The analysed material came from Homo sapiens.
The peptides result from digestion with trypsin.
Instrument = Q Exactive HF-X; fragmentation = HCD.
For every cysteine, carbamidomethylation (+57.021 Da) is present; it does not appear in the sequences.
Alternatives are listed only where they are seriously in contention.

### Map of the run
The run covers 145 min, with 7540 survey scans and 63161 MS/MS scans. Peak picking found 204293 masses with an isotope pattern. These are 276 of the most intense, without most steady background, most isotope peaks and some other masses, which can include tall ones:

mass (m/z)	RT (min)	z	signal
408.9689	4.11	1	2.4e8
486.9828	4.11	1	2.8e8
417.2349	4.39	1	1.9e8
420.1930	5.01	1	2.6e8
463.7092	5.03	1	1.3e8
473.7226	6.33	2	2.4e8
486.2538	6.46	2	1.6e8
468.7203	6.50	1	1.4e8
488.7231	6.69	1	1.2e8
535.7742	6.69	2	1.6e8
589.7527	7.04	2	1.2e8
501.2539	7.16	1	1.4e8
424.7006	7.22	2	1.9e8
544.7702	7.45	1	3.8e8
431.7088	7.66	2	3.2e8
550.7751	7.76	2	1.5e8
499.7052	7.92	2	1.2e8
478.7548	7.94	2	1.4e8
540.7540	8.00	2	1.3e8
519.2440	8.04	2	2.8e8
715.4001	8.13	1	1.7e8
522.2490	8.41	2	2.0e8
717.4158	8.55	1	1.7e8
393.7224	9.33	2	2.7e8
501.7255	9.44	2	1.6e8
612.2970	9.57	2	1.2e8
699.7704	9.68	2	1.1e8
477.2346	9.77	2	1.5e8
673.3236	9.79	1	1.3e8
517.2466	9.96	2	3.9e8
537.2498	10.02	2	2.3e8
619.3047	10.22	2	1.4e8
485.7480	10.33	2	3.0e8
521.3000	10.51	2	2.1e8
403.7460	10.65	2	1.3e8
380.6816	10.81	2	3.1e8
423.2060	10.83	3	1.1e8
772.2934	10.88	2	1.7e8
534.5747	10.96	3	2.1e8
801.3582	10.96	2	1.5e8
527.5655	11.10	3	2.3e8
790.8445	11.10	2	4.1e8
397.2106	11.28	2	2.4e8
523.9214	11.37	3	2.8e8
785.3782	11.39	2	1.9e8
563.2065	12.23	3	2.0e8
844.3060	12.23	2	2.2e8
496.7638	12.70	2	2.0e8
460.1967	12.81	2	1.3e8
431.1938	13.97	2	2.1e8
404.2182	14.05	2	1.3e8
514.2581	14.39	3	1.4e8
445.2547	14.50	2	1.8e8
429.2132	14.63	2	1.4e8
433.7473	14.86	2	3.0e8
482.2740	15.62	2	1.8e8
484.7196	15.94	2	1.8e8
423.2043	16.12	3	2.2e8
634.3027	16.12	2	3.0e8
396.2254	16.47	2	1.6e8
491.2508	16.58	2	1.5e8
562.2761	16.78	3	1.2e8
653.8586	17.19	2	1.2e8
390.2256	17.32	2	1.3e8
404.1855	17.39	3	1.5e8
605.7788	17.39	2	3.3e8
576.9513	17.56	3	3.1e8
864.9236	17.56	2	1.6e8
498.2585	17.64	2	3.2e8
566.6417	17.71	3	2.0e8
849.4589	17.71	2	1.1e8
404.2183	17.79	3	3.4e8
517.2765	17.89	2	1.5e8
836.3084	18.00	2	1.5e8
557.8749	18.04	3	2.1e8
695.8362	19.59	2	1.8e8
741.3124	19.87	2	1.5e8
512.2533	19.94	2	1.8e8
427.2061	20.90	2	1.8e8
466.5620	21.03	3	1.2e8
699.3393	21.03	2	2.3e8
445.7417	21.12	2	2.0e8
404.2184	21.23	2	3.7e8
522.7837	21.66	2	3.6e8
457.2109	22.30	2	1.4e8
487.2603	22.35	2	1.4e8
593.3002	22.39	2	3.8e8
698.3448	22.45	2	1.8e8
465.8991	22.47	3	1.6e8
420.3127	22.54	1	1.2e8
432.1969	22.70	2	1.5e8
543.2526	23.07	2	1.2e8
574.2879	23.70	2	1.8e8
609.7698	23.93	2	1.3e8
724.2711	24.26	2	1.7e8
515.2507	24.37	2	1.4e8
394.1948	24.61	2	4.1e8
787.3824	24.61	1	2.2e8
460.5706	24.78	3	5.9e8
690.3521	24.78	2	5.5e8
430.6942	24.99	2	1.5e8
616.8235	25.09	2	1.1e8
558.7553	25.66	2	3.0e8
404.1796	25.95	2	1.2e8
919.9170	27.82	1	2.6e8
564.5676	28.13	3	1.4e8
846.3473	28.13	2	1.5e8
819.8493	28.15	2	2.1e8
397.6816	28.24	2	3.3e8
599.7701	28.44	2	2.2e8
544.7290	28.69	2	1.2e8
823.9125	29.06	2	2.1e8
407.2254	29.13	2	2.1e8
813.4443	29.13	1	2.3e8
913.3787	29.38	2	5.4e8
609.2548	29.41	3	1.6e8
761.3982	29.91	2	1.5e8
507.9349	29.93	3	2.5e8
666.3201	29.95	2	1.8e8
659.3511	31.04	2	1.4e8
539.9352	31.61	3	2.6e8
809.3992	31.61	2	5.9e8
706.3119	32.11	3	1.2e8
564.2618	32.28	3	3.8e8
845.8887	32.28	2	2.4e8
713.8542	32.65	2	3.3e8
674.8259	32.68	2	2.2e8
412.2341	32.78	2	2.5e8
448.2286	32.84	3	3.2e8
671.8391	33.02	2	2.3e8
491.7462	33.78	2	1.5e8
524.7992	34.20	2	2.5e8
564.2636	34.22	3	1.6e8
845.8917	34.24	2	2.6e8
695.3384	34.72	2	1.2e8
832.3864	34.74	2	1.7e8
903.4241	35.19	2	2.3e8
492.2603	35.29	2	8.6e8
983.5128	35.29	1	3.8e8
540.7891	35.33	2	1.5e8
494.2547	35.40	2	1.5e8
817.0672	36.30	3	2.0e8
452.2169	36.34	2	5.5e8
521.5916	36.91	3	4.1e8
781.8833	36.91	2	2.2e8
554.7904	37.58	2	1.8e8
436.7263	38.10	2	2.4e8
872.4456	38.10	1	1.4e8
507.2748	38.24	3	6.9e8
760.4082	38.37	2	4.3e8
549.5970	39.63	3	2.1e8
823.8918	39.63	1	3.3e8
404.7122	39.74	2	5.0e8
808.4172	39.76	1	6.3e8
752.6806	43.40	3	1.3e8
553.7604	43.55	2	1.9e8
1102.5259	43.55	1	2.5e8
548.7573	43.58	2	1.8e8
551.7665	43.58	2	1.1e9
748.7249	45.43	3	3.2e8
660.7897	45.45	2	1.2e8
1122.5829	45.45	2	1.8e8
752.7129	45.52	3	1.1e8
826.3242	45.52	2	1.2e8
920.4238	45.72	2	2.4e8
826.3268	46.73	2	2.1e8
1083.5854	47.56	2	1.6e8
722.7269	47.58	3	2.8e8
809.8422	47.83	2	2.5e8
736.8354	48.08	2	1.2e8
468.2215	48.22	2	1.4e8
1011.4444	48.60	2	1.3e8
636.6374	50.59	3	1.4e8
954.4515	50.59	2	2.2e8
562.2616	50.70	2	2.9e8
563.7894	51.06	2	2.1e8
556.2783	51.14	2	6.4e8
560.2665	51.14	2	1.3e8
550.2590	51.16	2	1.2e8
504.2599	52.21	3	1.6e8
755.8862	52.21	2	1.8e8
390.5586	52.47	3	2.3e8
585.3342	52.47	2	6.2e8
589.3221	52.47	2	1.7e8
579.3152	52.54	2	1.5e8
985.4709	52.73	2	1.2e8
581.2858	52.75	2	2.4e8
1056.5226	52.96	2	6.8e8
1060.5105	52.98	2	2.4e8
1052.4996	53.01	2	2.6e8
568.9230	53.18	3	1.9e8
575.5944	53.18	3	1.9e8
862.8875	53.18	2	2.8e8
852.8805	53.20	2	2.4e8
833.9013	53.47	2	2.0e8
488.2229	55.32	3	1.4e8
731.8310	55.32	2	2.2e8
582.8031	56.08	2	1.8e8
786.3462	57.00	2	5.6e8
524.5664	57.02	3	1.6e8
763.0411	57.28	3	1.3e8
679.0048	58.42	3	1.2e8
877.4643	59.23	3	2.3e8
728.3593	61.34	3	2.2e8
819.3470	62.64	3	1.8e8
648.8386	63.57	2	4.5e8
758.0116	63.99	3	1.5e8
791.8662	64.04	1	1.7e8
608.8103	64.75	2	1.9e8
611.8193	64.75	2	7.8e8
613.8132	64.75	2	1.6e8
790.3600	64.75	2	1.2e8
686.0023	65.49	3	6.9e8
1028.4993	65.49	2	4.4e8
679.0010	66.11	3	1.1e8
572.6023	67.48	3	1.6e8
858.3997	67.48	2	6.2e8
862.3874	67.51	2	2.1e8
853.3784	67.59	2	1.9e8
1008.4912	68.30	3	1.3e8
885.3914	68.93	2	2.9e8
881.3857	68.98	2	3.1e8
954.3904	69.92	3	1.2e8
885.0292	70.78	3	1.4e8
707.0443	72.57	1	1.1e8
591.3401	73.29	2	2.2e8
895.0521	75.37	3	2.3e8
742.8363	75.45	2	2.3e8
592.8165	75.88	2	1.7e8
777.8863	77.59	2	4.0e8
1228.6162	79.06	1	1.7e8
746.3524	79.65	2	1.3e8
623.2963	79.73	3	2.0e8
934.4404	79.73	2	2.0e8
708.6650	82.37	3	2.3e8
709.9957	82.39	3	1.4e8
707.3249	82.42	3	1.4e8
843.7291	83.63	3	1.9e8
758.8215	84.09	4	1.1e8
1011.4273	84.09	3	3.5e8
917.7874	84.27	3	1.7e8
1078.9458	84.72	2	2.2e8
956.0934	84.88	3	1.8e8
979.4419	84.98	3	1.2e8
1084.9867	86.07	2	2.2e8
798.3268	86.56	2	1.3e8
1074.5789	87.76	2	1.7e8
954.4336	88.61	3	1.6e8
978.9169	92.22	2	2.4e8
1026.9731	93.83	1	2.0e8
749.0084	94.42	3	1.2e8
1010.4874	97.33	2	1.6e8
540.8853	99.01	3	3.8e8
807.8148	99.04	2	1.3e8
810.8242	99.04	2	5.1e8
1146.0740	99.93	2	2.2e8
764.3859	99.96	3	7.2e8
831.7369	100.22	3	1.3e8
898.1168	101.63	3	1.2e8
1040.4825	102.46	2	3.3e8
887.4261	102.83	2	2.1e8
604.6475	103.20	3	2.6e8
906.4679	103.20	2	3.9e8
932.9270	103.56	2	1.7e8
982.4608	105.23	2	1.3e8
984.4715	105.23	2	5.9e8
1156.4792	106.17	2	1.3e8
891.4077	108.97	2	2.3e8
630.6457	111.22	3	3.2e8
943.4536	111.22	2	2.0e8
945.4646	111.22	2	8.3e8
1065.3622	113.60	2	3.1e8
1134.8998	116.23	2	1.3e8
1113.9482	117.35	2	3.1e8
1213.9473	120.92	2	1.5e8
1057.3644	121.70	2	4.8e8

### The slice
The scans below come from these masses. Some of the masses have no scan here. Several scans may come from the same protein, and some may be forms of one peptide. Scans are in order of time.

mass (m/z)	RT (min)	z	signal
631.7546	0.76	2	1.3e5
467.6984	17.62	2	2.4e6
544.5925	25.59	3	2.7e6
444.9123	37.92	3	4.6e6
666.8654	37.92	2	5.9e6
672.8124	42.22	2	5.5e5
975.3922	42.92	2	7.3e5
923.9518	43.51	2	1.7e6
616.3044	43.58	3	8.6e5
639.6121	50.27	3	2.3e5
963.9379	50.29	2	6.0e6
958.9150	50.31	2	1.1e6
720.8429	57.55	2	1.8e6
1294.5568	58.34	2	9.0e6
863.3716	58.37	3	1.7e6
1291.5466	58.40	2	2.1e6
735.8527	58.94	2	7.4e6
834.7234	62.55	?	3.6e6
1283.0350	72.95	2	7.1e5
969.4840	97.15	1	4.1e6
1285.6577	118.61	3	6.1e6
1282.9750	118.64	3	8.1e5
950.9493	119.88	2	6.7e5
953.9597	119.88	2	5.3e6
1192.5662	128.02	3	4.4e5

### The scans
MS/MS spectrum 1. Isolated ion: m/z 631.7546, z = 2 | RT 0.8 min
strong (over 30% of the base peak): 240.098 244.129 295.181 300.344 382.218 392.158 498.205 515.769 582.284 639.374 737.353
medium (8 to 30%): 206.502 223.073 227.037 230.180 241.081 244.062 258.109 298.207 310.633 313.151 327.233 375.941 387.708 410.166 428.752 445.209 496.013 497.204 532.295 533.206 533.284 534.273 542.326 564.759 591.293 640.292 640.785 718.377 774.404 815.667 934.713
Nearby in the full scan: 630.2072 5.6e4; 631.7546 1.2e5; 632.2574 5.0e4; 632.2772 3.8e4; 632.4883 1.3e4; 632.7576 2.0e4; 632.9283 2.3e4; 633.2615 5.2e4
Matched peaks:
mz,ion
240.098,b2-18
241.081,b2-17
244.129,y2
258.109,b2
313.151,y3-98
327.233,internal PPK(+4.03)
542.326,y5-98
639.374,y6-98
640.292,y5
737.353,y6
Top hit: EQS(+79.97)TPPK(+4.03)S(+79.97)PQ (tentative, 60%); EQST(+79.97)PPK(+4.03)S(+79.97)PQ (tentative, 40%)
Source protein: La-related protein 4B (LARP4B, Q92615)

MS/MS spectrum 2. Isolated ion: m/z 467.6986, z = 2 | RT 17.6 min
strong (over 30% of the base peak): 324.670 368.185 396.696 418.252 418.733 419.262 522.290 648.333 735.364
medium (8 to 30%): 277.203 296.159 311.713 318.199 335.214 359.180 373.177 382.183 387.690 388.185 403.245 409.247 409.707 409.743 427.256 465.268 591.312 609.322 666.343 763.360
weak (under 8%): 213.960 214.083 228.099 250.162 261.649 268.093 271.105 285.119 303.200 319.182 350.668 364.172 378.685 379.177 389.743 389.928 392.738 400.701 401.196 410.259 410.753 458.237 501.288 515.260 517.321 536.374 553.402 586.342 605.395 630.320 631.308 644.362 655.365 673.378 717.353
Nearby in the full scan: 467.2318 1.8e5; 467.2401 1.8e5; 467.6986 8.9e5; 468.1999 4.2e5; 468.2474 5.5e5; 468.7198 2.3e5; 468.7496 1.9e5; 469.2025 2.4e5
Matched peaks:
mz,ion
228.099,b3-18
261.649,y4(2+)
296.159,y5-98(2+)
318.199,y2
324.670,y6-98(2+)
368.185,y7-98(2+)
465.268,y3
522.290,y4
591.312,y5-98
648.333,y6-98
735.364,y7-98
Top hit: TSGS(+79.97)GFHR(+6.02) (fairly confident, 95%); TS(+79.97)GSGFHR(+6.02) (doubtful, 5%)
Source protein: Pre-mRNA-splicing regulator WTAP (WTAP, Q15007)

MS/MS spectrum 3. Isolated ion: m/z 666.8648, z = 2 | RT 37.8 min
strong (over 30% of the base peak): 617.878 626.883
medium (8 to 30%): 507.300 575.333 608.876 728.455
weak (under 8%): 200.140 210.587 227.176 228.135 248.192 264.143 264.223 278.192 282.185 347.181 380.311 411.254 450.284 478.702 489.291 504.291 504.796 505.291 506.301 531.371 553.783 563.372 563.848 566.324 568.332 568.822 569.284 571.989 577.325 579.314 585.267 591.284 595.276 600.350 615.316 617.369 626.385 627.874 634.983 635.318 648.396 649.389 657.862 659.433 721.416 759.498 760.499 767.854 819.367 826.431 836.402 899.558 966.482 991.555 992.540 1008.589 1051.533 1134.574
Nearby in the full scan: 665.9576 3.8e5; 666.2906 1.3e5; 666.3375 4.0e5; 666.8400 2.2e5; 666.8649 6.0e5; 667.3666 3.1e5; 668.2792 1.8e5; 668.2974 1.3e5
Matched peaks:
mz,ion
200.140,internal IN-28
227.176,b2
228.135,internal IN
282.185,y2
489.291,y4-18
504.796,y9-98(2+)
507.300,y4
553.783,y9(2+)
617.878,precursor-98(2+)
657.862,precursor-18(2+)
659.433,b6
728.455,b7-98
826.431,b7
836.402,y6
1008.589,y9-98
1051.533,b9
1134.574,b10-18
Top hit: LINGVR(+6.02)S(+79.97)PQTR(+6.02) (confident, 98%)
Source protein: La-related protein 4B (LARP4B, Q92615)

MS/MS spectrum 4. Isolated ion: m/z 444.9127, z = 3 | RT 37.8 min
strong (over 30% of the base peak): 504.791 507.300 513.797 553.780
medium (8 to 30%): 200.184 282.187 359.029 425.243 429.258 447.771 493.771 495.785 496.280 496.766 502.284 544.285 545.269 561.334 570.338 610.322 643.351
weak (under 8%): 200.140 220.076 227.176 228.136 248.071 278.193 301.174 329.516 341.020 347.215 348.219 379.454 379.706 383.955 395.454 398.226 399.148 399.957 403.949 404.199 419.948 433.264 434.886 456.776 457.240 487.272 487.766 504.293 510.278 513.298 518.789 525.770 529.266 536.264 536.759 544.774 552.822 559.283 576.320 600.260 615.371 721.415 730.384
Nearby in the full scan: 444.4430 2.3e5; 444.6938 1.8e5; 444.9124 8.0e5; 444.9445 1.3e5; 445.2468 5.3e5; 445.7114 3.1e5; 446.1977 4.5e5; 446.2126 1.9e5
The same neutral mass as scan 3, at another charge and at about the same time. Recurring here: scan 3's b2, y2, y4 and y9(2+).
Matched peaks:
mz,ion
200.140,internal IN-28
227.176,b2
228.136,internal IN
282.187,y2
433.264,internal NGVR(+6.02)
447.771,y8-98(2+)
504.791,y9-98(2+)
507.300,y4
544.774,y9-18(2+)
545.269,y9-17(2+)
553.780,y9(2+)
561.334,y10-98(2+)
576.320,y5-98
610.322,y10(2+)
Top hit: LINGVR(+6.02)S(+79.97)PQTR(+6.02) (confident, 99%)
Source protein: La-related protein 4B (LARP4B, Q92615)

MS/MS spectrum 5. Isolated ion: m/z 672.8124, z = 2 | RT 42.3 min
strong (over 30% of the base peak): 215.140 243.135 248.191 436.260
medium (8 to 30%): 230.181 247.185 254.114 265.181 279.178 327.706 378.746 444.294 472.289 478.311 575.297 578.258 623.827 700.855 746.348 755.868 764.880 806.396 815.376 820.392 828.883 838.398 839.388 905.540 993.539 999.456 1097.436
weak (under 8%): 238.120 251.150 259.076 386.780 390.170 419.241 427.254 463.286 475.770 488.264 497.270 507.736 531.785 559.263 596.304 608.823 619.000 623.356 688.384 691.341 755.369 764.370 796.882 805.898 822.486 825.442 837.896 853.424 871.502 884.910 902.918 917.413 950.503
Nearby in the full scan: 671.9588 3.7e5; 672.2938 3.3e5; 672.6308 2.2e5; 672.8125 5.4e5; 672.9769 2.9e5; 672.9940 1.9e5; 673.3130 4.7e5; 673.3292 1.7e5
Matched peaks:
mz,ion
230.181,y2-18
248.191,y2
254.114,b3-98
419.241,internal PAHL
488.264,y9-18(2+)
497.270,y9(2+)
531.785,y10-98(2+)
559.263,b6-98
575.297,y5
623.827,precursor-98(2+)
688.384,y6
825.442,y7
993.539,y9
999.456,b10-98
1097.436,b10
Top hit: SPS(+79.97)PAHLPDDPK(+4.03) (tentative, 50%); S(+79.97)PSPAHLPDDPK(+4.03) (doubtful, 35%); another sequence or form (doubtful, 15%)
Source protein: La-related protein 4B (LARP4B, Q92615), if the peptide is right

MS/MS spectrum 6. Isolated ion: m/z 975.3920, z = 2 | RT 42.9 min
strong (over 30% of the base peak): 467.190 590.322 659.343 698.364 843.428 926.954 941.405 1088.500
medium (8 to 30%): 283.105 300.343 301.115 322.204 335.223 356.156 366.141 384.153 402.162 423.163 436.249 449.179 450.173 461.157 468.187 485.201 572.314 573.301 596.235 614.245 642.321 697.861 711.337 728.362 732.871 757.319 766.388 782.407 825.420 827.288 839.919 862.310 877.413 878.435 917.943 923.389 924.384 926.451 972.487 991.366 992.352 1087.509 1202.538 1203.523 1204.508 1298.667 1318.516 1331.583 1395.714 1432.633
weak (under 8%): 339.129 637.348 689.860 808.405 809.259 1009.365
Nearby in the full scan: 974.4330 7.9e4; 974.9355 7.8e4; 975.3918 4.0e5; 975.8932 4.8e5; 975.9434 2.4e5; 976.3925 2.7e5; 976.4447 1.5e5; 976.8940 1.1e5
Matched peaks:
mz,ion
283.105,b3-18
301.115,b3
322.204,y3
384.153,b4-18
402.162,b4
436.249,y4
485.201,b5-18
573.301,y6-17
590.322,y6
614.245,b6-18
659.343,y7-98
757.319,y7
843.428,y9-98
862.310,b8
923.389,y9-18
924.384,y9-17
941.405,y9
991.366,b9-18
992.352,b9-17
1009.365,b9
1318.516,y12
Top hit: EGNTTEDDFPSS(+79.97)PGNGNK(+4.03) (confident, 98%)
Source protein: Pre-mRNA-splicing regulator WTAP (WTAP, Q15007)

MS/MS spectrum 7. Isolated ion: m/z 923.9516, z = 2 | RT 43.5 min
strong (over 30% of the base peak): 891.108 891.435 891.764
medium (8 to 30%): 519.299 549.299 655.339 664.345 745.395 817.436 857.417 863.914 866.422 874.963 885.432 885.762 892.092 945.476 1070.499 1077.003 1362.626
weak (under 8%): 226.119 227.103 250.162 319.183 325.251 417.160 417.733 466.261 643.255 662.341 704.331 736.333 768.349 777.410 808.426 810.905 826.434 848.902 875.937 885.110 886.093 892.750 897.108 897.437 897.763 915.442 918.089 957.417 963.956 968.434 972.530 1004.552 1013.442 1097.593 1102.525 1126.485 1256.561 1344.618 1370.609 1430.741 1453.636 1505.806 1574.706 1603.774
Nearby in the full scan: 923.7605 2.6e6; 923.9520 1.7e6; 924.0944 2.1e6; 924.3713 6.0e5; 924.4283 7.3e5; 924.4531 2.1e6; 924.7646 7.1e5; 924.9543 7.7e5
Matched peaks:
mz,ion
226.119,y2-18
227.103,y2-17
250.162,b2
319.183,b3-98
417.160,b3
643.255,b5
736.333,b13(2+)
777.410,y7
817.436,b15-98(2+)
857.417,b15-18(2+)
866.422,b15(2+)
874.963,precursor-98(2+)
915.442,precursor-17(2+)
957.417,b8
972.530,b9-98
1070.499,b9
1256.561,b11
1370.609,b12
1430.741,y13
1453.636,b13-18
1505.806,b14-98
1603.774,b14
Top hit: SR(+6.02)S(+79.97)PESQVIGENTK(+4.03)QP (fairly confident, 95%)
Source protein: Isoform 2 of Zinc finger Ran-binding domain-containing protein 2 (ZRANB2, O95218-2)

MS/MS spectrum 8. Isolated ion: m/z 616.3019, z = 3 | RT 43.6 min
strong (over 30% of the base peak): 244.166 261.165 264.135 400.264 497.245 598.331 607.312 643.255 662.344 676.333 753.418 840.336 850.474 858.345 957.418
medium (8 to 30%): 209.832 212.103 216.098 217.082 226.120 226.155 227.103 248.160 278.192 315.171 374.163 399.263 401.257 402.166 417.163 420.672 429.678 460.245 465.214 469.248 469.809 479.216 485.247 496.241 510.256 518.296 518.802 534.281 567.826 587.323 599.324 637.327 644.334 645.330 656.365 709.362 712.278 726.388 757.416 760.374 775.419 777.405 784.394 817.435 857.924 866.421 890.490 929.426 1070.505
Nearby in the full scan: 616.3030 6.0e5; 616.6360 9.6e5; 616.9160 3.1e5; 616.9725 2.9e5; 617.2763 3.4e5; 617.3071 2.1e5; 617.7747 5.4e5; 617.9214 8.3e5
Same neutral mass as scan 7, in a different charge state and at about the same time. Recurring here: that scan's b3, b5, b8, b9, b15(2+) and y7.
Matched peaks:
mz,ion
226.120,y2-18
227.103,y2-17
402.166,internal GENT
417.163,b3
420.672,b7-18(2+)
429.678,b7(2+)
479.216,b8(2+)
643.255,b5
712.278,b6-18
760.374,b7-98
777.405,y7
817.435,b15-98(2+)
840.336,b7-18
858.345,b7
866.421,b15(2+)
890.490,y8
929.426,a8
957.418,b8
1070.505,b9
Top hit: SR(+6.02)S(+79.97)PESQVIGENTK(+4.03)QP (leaning, 65%); another sequence or form (doubtful, 35%)
Source protein: Isoform 2 of Zinc finger Ran-binding domain-containing protein 2 (ZRANB2, O95218-2), if the peptide is right

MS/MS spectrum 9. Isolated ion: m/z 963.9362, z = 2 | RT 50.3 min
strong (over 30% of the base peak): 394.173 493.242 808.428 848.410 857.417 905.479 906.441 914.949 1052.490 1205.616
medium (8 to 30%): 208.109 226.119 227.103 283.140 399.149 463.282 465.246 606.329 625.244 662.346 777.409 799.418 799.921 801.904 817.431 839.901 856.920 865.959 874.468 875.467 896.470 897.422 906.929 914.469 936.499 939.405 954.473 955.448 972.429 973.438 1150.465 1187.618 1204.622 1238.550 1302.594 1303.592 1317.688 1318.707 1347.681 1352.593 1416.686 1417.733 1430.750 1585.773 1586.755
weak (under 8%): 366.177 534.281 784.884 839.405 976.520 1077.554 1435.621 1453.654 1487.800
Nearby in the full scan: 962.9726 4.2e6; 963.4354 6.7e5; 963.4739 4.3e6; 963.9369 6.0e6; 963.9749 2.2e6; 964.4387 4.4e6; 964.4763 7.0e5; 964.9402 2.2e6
Compared with scan 7, this peptide measures about 79.97 Da heavier. The peaks in common include that scan's y7 and y13. Shifted by that mass: that scan's b9 to 1150.465.
Matched peaks:
mz,ion
226.119,y2-18
227.103,y2-17
399.149,b3-98
625.244,b5-98
777.409,y7
857.417,b15-98(2+)
914.949,precursor-98(2+)
939.405,b8-98
1052.490,b9-98
1150.465,b9
1187.618,y11-17
1238.550,b11-98
1352.593,b12-98
1430.750,y13
1453.654,b13-98
1585.773,b14-98
Top hit: S(+79.97)R(+6.02)S(+79.97)PESQVIGENTK(+4.03)QP (confident, 99%)
Source protein: Isoform 2 of Zinc finger Ran-binding domain-containing protein 2 (ZRANB2, O95218-2)

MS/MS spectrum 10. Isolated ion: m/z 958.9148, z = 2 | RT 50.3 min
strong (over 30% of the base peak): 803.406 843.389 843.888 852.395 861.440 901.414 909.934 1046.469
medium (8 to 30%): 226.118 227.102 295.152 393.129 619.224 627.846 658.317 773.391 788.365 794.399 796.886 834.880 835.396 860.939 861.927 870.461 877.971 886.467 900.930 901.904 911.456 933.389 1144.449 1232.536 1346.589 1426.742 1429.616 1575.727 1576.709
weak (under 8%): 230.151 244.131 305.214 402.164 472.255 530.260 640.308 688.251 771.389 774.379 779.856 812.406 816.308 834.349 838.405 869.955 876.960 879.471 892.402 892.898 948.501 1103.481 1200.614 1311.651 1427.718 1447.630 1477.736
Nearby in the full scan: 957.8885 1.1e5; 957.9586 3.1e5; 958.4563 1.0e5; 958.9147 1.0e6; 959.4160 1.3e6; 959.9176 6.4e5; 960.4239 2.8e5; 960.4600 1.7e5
Matched peaks:
mz,ion
226.118,y2-18
227.102,y2-17
230.151,internal TK
244.131,y2
393.129,b3-98
402.164,internal GENT
472.255,internal NTKQ
619.224,b5-98
773.391,y7
788.365,b14-98(2+)
852.395,b15-98(2+)
886.467,y8
909.934,precursor-98(2+)
933.389,b8-98
1046.469,b9-98
1103.481,b10-98
1144.449,b9
1200.614,y11
1232.536,b11-98
1311.651,y12-18
1346.589,b12-98
1426.742,y13
1447.630,b13-98
1575.727,b14-98
1576.709,y14-17
Top hit: S(+79.97)RS(+79.97)PESQVIGENTKQP (confident, 99%)
Source protein: Isoform 2 of Zinc finger Ran-binding domain-containing protein 2 (ZRANB2, O95218-2)

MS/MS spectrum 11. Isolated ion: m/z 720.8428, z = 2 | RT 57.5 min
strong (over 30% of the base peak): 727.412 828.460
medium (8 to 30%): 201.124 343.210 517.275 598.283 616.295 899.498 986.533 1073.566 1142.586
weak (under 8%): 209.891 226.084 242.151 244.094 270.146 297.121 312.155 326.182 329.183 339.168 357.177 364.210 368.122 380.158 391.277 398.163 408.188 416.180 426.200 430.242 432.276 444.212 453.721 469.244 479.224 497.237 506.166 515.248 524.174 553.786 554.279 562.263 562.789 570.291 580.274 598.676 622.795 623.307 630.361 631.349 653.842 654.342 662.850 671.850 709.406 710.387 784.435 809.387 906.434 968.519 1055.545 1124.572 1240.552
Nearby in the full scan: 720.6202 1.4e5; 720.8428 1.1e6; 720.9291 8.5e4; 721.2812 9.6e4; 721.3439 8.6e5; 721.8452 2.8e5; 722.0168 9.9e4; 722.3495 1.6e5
Matched peaks:
mz,ion
201.124,b2
270.146,b3-98
326.182,y3-17
343.210,y3
357.177,b4-98
364.210,y7(2+)
368.122,b3
430.242,y4
444.212,b5-98
515.248,b6-98
517.275,y5
524.174,b5-18
616.295,b7-98
630.361,y6
671.850,precursor-98(2+)
709.406,y7-18
710.387,y7-17
727.412,y7
828.460,y8
899.498,y9
968.519,y10-18
986.533,y10
1055.545,y11-18
1073.566,y11
1142.586,y12-98
1240.552,y12
Top hit: SLS(+79.97)SSATPLSSPAR (fairly confident, 95%)
Source protein: Proline-rich protein 36 (PRR36, Q9H6K5)

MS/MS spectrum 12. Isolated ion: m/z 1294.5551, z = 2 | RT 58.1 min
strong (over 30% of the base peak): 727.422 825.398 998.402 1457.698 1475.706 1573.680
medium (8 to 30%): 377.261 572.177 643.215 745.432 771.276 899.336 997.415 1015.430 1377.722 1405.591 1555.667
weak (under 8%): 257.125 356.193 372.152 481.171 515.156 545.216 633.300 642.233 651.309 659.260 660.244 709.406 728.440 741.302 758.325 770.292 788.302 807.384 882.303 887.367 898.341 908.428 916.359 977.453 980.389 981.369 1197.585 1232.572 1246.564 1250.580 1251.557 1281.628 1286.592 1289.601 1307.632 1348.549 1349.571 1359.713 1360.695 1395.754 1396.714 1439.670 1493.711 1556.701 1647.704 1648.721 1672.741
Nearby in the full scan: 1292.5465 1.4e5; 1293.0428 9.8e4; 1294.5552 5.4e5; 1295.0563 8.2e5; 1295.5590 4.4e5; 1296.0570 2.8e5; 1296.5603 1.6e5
Matched peaks:
mz,ion
257.125,internal QQ
356.193,internal QQV
372.152,b3
377.261,y3
515.156,b4-17
572.177,b5-17
642.233,b6-18
643.215,b6-17
660.244,b6
727.422,y7-98
770.292,b7-18
771.276,b7-17
788.302,b7
807.384,y7-18
825.398,y7
898.341,b8-18
899.336,b8-17
908.428,y8-98
916.359,b8
997.415,b9-18
998.402,b9-17
1015.430,b9
1250.580,y12-98
1405.591,y13
1475.706,y15-98
1555.667,y15-18
1573.680,y15
1672.741,y16
Top hit: QENCGAQQVPAGPGTST(+79.97)PPSS(+79.97)PVR(+6.02) (leaning, 70%); QENCGAQQVPAGPGTST(+79.97)PPS(+79.97)SPVR(+6.02) (doubtful, 5%); QENCGAQQVPAGPGT(+79.97)STPPSS(+79.97)PVR(+6.02) (doubtful, 5%); another sequence or form (doubtful, 20%)
Source protein: tRNA-dihydrouridine(47) synthase [NAD(P)(+)]-like (DUS3L, Q96G46)

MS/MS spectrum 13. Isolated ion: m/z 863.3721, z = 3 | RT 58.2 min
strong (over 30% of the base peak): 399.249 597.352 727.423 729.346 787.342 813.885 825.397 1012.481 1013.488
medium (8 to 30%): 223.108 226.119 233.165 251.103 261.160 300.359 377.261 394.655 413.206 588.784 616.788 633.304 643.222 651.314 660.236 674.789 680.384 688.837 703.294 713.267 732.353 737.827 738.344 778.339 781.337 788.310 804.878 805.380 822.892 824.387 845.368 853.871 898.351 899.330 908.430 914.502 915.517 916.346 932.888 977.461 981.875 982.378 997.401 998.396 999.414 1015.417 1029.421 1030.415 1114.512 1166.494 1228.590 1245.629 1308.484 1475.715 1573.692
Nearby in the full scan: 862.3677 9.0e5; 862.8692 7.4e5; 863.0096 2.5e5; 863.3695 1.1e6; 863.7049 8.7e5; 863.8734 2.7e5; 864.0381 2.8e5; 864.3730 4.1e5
Matched peaks:
mz,ion
226.119,internal PAG
377.261,y3
413.206,y7(2+)
643.222,b6-17
660.236,b6
674.789,y12(2+)
703.294,y13(2+)
727.423,y7-98
738.344,y15-98(2+)
778.339,y15-18(2+)
787.342,y15(2+)
788.310,b7
825.397,y7
898.351,b8-18
899.330,b8-17
908.430,y8-98
916.346,b8
997.401,b9-18
998.396,b9-17
1015.417,b9
1166.494,b11-17
1475.715,y15-98
1573.692,y15
Top hit: QENCGAQQVPAGPGTST(+79.97)PPSS(+79.97)PVR(+6.02) (tentative, 45%); QENCGAQQVPAGPGT(+79.97)STPPSS(+79.97)PVR(+6.02) (doubtful, 20%); QENCGAQQVPAGPGTST(+79.97)PPS(+79.97)SPVR(+6.02) (doubtful, 10%); QENCGAQQVPAGPGTS(+79.97)TPPSS(+79.97)PVR(+6.02) (doubtful, 5%); another sequence or form (doubtful, 20%)
Source protein: tRNA-dihydrouridine(47) synthase [NAD(P)(+)]-like (DUS3L, Q96G46), if the peptide is right

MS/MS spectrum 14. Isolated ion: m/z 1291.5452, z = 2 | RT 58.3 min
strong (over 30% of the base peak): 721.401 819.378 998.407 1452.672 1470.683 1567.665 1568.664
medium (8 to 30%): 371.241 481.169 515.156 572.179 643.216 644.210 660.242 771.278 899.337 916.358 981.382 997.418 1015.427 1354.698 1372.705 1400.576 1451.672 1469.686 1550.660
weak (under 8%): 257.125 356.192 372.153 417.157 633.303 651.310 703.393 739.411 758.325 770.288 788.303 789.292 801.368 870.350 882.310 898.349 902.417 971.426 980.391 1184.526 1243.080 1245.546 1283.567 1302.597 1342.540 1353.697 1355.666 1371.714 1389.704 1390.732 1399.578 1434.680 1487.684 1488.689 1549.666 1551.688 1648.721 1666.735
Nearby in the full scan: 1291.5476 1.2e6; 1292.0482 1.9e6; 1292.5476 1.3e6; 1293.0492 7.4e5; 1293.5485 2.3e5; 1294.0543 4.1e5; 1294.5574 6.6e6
Matched peaks:
mz,ion
257.125,internal QQ
356.192,internal QQV
371.241,y3
372.153,b3
417.157,internal CGAQ
515.156,b4-17
572.179,b5-17
643.216,b6-17
660.242,b6
721.401,y7-98
770.288,b7-18
771.278,b7-17
788.303,b7
801.368,y7-18
819.378,y7
898.349,b8-18
899.337,b8-17
902.417,y8-98
916.358,b8
997.418,b9-18
998.407,b9-17
1015.427,b9
1342.540,y12
1399.578,y13
1400.576,y13 iso1
1469.686,y15-98
1470.683,y15-98 iso1
1549.666,y15-18
1567.665,y15
1568.664,y15 iso1
1648.721,y16-18
1666.735,y16
Top hit: QENCGAQQVPAGPGTST(+79.97)PPSS(+79.97)PVR (leaning, 70%); QENCGAQQVPAGPGTST(+79.97)PPS(+79.97)SPVR (doubtful, 10%); another sequence or form (doubtful, 20%)
Source protein: tRNA-dihydrouridine(47) synthase [NAD(P)(+)]-like (DUS3L, Q96G46), if the peptide is right

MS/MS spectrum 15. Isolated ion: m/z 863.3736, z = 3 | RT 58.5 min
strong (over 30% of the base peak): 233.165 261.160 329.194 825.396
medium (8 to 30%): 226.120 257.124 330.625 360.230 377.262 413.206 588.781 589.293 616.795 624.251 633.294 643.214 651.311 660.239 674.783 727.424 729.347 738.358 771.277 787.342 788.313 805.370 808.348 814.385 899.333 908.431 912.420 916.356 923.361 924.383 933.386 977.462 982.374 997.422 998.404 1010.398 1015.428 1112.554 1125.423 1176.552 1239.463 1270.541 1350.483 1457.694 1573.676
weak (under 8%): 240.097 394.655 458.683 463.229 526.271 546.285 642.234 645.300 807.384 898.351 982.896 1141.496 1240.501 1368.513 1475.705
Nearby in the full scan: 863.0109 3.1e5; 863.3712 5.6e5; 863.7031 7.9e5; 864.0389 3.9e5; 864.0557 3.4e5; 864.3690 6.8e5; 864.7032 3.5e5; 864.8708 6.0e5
Matched peaks:
mz,ion
226.120,internal PAG
240.097,b2-18
257.124,internal QQ
360.230,y3-17
377.262,y3
413.206,y7(2+)
642.234,b6-18
643.214,b6-17
660.239,b6
674.783,y12(2+)
727.424,y7-98
738.358,y15-98(2+)
771.277,b7-17
787.342,y15(2+)
788.313,b7
807.384,y7-18
825.396,y7
898.351,b8-18
899.333,b8-17
908.431,y8-98
916.356,b8
997.422,b9-18
998.404,b9-17
1015.428,b9
1475.705,y15-98
1573.676,y15
Top hit: QENCGAQQVPAGPGTST(+79.97)PPSS(+79.97)PVR(+6.02) (tentative, 55%); QENCGAQQVPAGPGTST(+79.97)PPS(+79.97)SPVR(+6.02) (doubtful, 15%); QENCGAQQVPAGPGTS(+79.97)TPPSS(+79.97)PVR(+6.02) (doubtful, 5%); QENCGAQQVPAGPGT(+79.97)STPPSS(+79.97)PVR(+6.02) (doubtful, 5%); another sequence or form (doubtful, 20%)
Source protein: tRNA-dihydrouridine(47) synthase [NAD(P)(+)]-like (DUS3L, Q96G46)

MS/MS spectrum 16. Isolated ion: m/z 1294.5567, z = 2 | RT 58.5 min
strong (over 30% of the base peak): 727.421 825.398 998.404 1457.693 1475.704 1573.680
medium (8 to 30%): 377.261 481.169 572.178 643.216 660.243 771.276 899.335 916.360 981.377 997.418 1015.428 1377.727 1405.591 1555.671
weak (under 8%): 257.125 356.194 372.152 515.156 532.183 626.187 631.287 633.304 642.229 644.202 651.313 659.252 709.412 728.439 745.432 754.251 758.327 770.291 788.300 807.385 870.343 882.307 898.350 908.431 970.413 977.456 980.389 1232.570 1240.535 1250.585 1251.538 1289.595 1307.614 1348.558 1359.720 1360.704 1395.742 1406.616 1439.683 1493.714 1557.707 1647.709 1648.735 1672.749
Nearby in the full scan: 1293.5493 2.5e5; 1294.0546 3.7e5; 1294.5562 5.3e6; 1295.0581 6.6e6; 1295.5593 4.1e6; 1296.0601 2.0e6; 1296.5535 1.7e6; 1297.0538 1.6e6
Matched peaks:
mz,ion
257.125,internal QQ
356.194,internal QQV
372.152,b3
377.261,y3
515.156,b4-17
532.183,b4
572.178,b5-17
631.287,y5
642.229,b6-18
643.216,b6-17
660.243,b6
727.421,y7-98
770.291,b7-18
771.276,b7-17
788.300,b7
807.385,y7-18
825.398,y7
898.350,b8-18
899.335,b8-17
908.431,y8-98
916.360,b8
997.418,b9-18
998.404,b9-17
1015.428,b9
1240.535,b12
1250.585,y12-98
1307.614,y13-98
1348.558,y12
1405.591,y13
1475.704,y15-98
1555.671,y15-18
1573.680,y15
1672.749,y16
Top hit: QENCGAQQVPAGPGTST(+79.97)PPSS(+79.97)PVR(+6.02) (leaning, 80%); QENCGAQQVPAGPGTST(+79.97)PPS(+79.97)SPVR(+6.02) (doubtful, 10%)
Source protein: tRNA-dihydrouridine(47) synthase [NAD(P)(+)]-like (DUS3L, Q96G46)

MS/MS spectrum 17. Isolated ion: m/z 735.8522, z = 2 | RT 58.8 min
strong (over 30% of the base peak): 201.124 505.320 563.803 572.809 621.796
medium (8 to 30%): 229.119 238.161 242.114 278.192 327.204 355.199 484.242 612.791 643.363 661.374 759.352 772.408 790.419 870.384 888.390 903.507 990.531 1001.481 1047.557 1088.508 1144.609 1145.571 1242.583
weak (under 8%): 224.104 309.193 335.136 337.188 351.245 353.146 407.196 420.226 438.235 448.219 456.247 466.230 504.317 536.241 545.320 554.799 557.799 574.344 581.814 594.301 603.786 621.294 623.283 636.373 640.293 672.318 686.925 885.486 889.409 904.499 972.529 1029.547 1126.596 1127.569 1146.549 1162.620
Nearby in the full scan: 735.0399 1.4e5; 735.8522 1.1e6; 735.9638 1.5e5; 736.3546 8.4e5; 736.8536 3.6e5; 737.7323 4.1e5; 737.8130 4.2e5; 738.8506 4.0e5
Matched peaks:
mz,ion
201.124,a2
224.104,internal PGS-18
229.119,b2
238.161,y2
242.114,internal PGS
351.245,y3
355.199,internal PGSL
484.242,internal PGSLE
505.320,y5
536.241,y10-17(2+)
572.809,y12-98(2+)
574.344,y6-98
612.791,y12-18(2+)
621.796,y12(2+)
661.374,y7-98
672.318,y6
759.352,y7
790.419,y8-98
870.384,y8-18
888.390,y8
903.507,y9-98
990.531,y10-98
1001.481,y9
1047.557,y11-98
1088.508,y10
1144.609,y12-98
1242.583,y12
Top hit: VEPGSLESS(+79.97)PGLGR(+6.02) (confident, 99%)
Source protein: La-related protein 4B (LARP4B, Q92615)

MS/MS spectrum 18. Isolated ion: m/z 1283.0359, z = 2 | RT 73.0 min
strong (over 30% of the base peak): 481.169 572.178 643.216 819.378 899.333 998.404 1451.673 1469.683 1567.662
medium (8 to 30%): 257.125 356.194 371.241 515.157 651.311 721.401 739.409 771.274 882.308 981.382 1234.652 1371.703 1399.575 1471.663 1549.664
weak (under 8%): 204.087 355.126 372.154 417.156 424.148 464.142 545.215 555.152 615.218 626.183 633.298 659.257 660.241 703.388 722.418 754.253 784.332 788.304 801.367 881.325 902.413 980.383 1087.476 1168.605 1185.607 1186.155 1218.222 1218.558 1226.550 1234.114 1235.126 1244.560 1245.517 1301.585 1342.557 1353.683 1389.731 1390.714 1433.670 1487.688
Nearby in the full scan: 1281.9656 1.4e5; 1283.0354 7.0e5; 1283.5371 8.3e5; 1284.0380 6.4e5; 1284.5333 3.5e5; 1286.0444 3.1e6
Matched peaks:
mz,ion
257.125,internal QQ
355.126,b3
356.194,internal QQV
371.241,y3
417.156,internal CGAQ
515.157,b4
555.152,b5-17
572.178,b5
615.218,a6
626.183,b6-17
643.216,b6
721.401,y7-98
754.253,b7-17
771.274,b7
784.332,y15(2+)
801.367,y7-18
819.378,y7
881.325,b8-18
882.308,b8-17
899.333,b8
902.413,y8-98
980.383,b9-18
981.382,b9-17
998.404,b9
1244.560,y12-98
1301.585,y13-98
1342.557,y12
1399.575,y13
1469.683,y15-98
1567.662,y15
Top hit: (-17.03)-QENCGAQQVPAGPGTST(+79.97)PPSS(+79.97)PVR (leaning, 75%); (-17.03)-QENCGAQQVPAGPGTST(+79.97)PPS(+79.97)SPVR (doubtful, 10%); (-17.03)-QENCGAQQVPAGPGTS(+79.97)TPPSS(+79.97)PVR (doubtful, 5%)
Source protein: tRNA-dihydrouridine(47) synthase [NAD(P)(+)]-like (DUS3L, Q96G46)

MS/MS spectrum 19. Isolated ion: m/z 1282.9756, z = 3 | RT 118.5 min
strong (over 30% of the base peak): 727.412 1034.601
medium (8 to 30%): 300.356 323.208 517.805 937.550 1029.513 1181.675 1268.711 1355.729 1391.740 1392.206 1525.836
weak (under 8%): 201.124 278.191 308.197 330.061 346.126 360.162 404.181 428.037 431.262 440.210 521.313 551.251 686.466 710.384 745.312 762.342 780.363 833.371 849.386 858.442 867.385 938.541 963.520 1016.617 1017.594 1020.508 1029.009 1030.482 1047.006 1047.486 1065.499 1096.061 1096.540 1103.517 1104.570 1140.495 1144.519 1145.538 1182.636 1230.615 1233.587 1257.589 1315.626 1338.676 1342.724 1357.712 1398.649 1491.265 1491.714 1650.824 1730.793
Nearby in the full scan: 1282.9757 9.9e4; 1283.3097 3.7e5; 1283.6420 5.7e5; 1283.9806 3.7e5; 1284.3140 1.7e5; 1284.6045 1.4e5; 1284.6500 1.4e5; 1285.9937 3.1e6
Matched peaks:
mz,ion
201.124,internal LS
308.197,internal PPL
323.208,internal PPK
404.181,internal TSSQ
431.262,y4
517.805,y11(2+)
521.313,internal PTPPK
551.251,b5
710.384,y8-17
727.412,y8
762.342,b7-18
780.363,b7
849.386,b8-18
867.385,b8
937.550,y10
1034.601,y11
1047.486,b10-18
1065.499,b10
1144.519,b11-18
1181.675,y12
1230.615,y24(2+)
1268.711,y13
1342.724,y27-98(2+)
1355.729,y14
1391.740,y27(2+)
1398.649,b26-17(2+)
1525.836,y16
1650.824,b16-98
1730.793,b16-18
Top hit: FTSSQTQSPTPPKPPS(+79.97)PSFELGLSSFPPLPGAAGNLK (fairly confident, 85%); FTSSQTQSPTPPKPPSPS(+79.97)FELGLSSFPPLPGAAGNLK (doubtful, 5%)
Source protein: La-related protein 4B (LARP4B, Q92615)

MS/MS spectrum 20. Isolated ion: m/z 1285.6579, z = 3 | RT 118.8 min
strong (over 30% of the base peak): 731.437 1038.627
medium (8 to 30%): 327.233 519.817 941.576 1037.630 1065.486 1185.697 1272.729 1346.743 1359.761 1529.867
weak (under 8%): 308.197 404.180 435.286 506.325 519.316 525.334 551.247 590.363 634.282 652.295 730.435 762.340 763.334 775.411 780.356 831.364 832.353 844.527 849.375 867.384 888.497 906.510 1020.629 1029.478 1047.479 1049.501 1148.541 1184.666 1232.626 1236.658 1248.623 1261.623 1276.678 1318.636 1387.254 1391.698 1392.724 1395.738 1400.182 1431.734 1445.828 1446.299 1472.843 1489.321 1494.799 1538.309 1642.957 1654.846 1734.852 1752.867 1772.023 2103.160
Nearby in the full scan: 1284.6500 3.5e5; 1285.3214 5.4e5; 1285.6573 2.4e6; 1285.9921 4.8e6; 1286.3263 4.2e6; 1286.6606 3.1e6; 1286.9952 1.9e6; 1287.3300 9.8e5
Relative to scan 19, the neutral mass is about 8.05 Da heavier. The peaks in common include that scan's b5, b7, b8 and b10. Moved by the same mass, divided by the ion's charge: that scan's y27(2+) to 1395.738.
Matched peaks:
mz,ion
308.197,internal PPL
327.233,internal PPK(+4.03)
404.180,internal TSSQ
435.286,y4
506.325,y5
519.817,y11(2+)
525.334,internal PTPPK(+4.03)
551.247,b5
634.282,b6-18
652.295,b6
731.437,y8
762.340,b7-18
763.334,b7-17
780.356,b7
844.527,y9
849.375,b8-18
867.384,b8
941.576,y10
1038.627,y11
1047.479,b10-18
1065.486,b10
1185.697,y12
1232.626,y24(2+)
1272.729,y13
1346.743,y27-98(2+)
1359.761,y14
1395.738,y27(2+)
1400.182,b26-18(2+)
1472.843,y15
1489.321,y30-98(2+)
1494.799,y29(2+)
1529.867,y16
1538.309,y30(2+)
1642.957,y17
1654.846,b16-98
2103.160,y21
Top hit: FTSSQTQSPTPPK(+4.03)PPS(+79.97)PSFELGLSSFPPLPGAAGNLK(+4.03) (fairly confident, 95%)
Source protein: La-related protein 4B (LARP4B, Q92615)

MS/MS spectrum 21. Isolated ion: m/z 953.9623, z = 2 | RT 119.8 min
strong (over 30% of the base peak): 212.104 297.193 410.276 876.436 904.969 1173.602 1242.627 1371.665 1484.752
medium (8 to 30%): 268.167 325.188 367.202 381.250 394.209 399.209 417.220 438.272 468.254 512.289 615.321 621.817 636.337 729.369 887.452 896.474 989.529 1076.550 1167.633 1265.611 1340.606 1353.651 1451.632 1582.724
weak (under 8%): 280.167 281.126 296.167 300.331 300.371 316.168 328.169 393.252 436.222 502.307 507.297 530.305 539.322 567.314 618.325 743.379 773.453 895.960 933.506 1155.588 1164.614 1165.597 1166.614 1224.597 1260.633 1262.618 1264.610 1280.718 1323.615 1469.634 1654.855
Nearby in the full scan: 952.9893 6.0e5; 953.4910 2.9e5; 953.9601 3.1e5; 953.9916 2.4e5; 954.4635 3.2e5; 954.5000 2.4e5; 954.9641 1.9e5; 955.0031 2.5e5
Matched peaks:
mz,ion
212.104,b3
268.167,internal PGL
296.167,y2
297.193,a4
325.188,b4
367.202,y3
381.250,internal PGLL
410.276,a5
438.272,b5
468.254,y4
539.322,a6
567.314,b6
615.321,y5
621.817,y11-98(2+)
636.337,b7-98
729.369,y6
876.436,y7
904.969,precursor-98(2+)
933.506,b10-98
989.529,y8
1076.550,y9
1155.588,y10-18
1173.602,y10
1242.627,y11-98
1340.606,y11
1371.665,y12-98
1451.632,y12-18
1469.634,y12
1484.752,y13-98
1582.724,y13
1654.855,y15-98
Top hit: GPGLLES(+79.97)PSIFNFTADR(+6.02) (confident, 99%)
Source protein: La-related protein 4B (LARP4B, Q92615)

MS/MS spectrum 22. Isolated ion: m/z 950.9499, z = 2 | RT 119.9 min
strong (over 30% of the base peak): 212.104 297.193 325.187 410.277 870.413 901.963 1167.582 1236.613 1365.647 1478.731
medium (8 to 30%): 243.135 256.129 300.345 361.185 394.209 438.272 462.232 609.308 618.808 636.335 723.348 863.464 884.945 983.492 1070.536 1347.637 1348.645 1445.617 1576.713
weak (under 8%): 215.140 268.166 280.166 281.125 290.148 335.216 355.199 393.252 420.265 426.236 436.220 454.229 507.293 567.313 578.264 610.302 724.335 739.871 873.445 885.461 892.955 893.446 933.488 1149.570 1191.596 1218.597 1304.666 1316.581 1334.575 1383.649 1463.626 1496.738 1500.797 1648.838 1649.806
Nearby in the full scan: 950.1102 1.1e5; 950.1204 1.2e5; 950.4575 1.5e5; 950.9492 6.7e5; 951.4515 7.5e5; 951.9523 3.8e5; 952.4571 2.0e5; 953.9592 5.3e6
Relative to scan 21, the neutral mass is about 6.02 Da lighter. Shared peaks include scan 21's b3, b4, b5 and b6. Moved by the same mass: scan 21's y2 to 290.148, y3 to 361.185, y4 to 462.232, y5 to 609.308, y6 to 723.348.
Matched peaks:
mz,ion
212.104,b3
215.140,internal LE-28
243.135,internal LE
268.166,internal PGL
290.148,y2
297.193,a4
325.187,b4
361.185,y3
410.277,a5
420.265,b5-18
438.272,b5
462.232,y4
567.313,b6
609.308,y5
618.808,y11-98(2+)
636.335,b7-98
723.348,y6
739.871,y13-98(2+)
870.413,y7
873.445,y16-98(2+)
901.963,precursor-98(2+)
983.492,y8
1070.536,y9
1149.570,y10-18
1167.582,y10
1236.613,y11-98
1316.581,y11-18
1334.575,y11
1365.647,y12-98
1445.617,y12-18
1463.626,y12
1478.731,y13-98
1576.713,y13
1648.838,y15-98
Top hit: GPGLLES(+79.97)PSIFNFTADR (confident, 99%)
Source protein: La-related protein 4B (LARP4B, Q92615)

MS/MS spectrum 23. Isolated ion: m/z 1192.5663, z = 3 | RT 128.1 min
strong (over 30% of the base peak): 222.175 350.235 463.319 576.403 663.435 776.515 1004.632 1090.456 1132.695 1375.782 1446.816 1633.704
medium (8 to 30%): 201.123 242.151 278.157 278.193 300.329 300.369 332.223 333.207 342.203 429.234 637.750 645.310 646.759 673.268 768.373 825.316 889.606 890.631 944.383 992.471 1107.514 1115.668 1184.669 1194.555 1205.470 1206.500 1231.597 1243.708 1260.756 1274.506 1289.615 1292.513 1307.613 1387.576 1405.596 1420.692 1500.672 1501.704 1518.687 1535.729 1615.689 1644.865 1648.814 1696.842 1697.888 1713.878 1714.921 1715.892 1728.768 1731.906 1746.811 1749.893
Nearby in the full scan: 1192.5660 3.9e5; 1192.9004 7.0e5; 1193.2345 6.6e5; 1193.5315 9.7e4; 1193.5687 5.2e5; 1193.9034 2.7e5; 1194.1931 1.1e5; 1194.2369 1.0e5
Matched peaks:
mz,ion
201.123,internal SL
222.175,y2
242.151,internal LQ
278.157,b2
332.223,y6(2+)
333.207,y3-17
342.203,internal LLD
350.235,y3
429.234,internal DSLL
463.319,y4
576.403,y5
637.750,b12-18(2+)
646.759,b12(2+)
663.435,y6
673.268,b5
768.373,b15-98(2+)
776.515,y7
889.606,y8
944.383,b8-18
992.471,b10-98
1004.632,y9
1090.456,b10
1107.514,b11-98
1115.668,y10-17
1132.695,y10
1205.470,b11
1243.708,y11-17
1260.756,y11
1274.506,b12-18
1292.513,b12
1307.613,b13-98
1375.782,y12
1387.576,b13-18
1405.596,b13
1420.692,b14-98
1446.816,y13
1500.672,b14-18
1518.687,b14
1535.729,b15-98
1615.689,b15-18
1633.704,b15
1644.865,y15-98
1648.814,b16-98
1728.768,b16-18
1731.906,y16-98
1746.811,b16
Top hit: DR(+6.02)LS(+79.97)DSTTGADSLLDISS(+79.97)EADQQDLLSLLQAK(+4.03) (tentative, 55%); DR(+6.02)LS(+79.97)DSTTGADSLLDIS(+79.97)SEADQQDLLSLLQAK(+4.03) (doubtful, 20%); DR(+6.02)LSDS(+79.97)TTGADSLLDISS(+79.97)EADQQDLLSLLQAK(+4.03) (doubtful, 10%)
Source protein: Ankycorbin (RAI14, Q9P0K7)

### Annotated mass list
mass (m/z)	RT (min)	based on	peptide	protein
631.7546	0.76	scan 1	EQS(+79.97)TPPK(+4.03)S(+79.97)PQ (site uncertain)	LARP4B
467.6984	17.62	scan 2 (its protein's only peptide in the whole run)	TSGS(+79.97)GFHR(+6.02) (site uncertain)	WTAP (rests on one peptide)
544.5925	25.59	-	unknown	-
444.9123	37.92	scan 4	LINGVR(+6.02)S(+79.97)PQTR(+6.02)	LARP4B
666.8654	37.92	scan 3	LINGVR(+6.02)S(+79.97)PQTR(+6.02)	LARP4B
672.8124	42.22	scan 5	SPS(+79.97)PAHLPDDPK(+4.03) (only a guess)	LARP4B, if the peptide is right
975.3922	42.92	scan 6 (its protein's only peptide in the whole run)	EGNTTEDDFPSS(+79.97)PGNGNK(+4.03)	WTAP (rests on one peptide)
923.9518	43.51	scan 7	SR(+6.02)S(+79.97)PESQVIGENTK(+4.03)QP	ZRANB2
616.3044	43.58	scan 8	SR(+6.02)S(+79.97)PESQVIGENTK(+4.03)QP (uncertain)	ZRANB2, if the peptide is right
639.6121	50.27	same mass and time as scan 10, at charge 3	S(+79.97)RS(+79.97)PESQVIGENTKQP	ZRANB2
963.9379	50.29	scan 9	S(+79.97)R(+6.02)S(+79.97)PESQVIGENTK(+4.03)QP	ZRANB2
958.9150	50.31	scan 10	S(+79.97)RS(+79.97)PESQVIGENTKQP	ZRANB2
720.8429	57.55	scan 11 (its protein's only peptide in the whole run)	SLS(+79.97)SSATPLSSPAR	PRR36 (rests on one peptide)
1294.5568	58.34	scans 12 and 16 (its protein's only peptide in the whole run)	QENCGAQQVPAGPGTST(+79.97)PPSS(+79.97)PVR(+6.02) (site uncertain)	DUS3L (rests on one peptide)
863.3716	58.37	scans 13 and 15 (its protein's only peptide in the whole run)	QENCGAQQVPAGPGTST(+79.97)PPSS(+79.97)PVR(+6.02) (site uncertain)	DUS3L (rests on one peptide)
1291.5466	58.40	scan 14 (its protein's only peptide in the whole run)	QENCGAQQVPAGPGTST(+79.97)PPSS(+79.97)PVR (uncertain)	DUS3L, if the peptide is right (rests on one peptide)
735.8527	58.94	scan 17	VEPGSLESS(+79.97)PGLGR(+6.02)	LARP4B
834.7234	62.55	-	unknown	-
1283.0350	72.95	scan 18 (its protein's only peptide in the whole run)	(-17.03)-QENCGAQQVPAGPGTST(+79.97)PPSS(+79.97)PVR (site uncertain)	DUS3L (rests on one peptide)
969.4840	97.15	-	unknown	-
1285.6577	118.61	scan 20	FTSSQTQSPTPPK(+4.03)PPS(+79.97)PSFELGLSSFPPLPGAAGNLK(+4.03)	LARP4B
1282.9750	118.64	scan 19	FTSSQTQSPTPPKPPS(+79.97)PSFELGLSSFPPLPGAAGNLK (site uncertain)	LARP4B
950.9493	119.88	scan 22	GPGLLES(+79.97)PSIFNFTADR	LARP4B
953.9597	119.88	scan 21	GPGLLES(+79.97)PSIFNFTADR(+6.02)	LARP4B
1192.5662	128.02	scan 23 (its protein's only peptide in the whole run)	DR(+6.02)LS(+79.97)DSTTGADSLLDISS(+79.97)EADQQDLLSLLQAK(+4.03) (site uncertain)	RAI14 (rests on one peptide)

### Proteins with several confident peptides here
- Scans 1, 3, 4, 17, 19, 20, 21 and 22: 5 peptides of La-related protein 4B (LARP4B, Q92615). These scans cover residues 428-455, 480-493, 509-545 and 729-738 of its 738 residues. Scan 5 may belong here too.
- Scans 2 and 6: 2 peptides of Pre-mRNA-splicing regulator WTAP (WTAP, Q15007). These scans cover residues 287-312 of its 396 residues.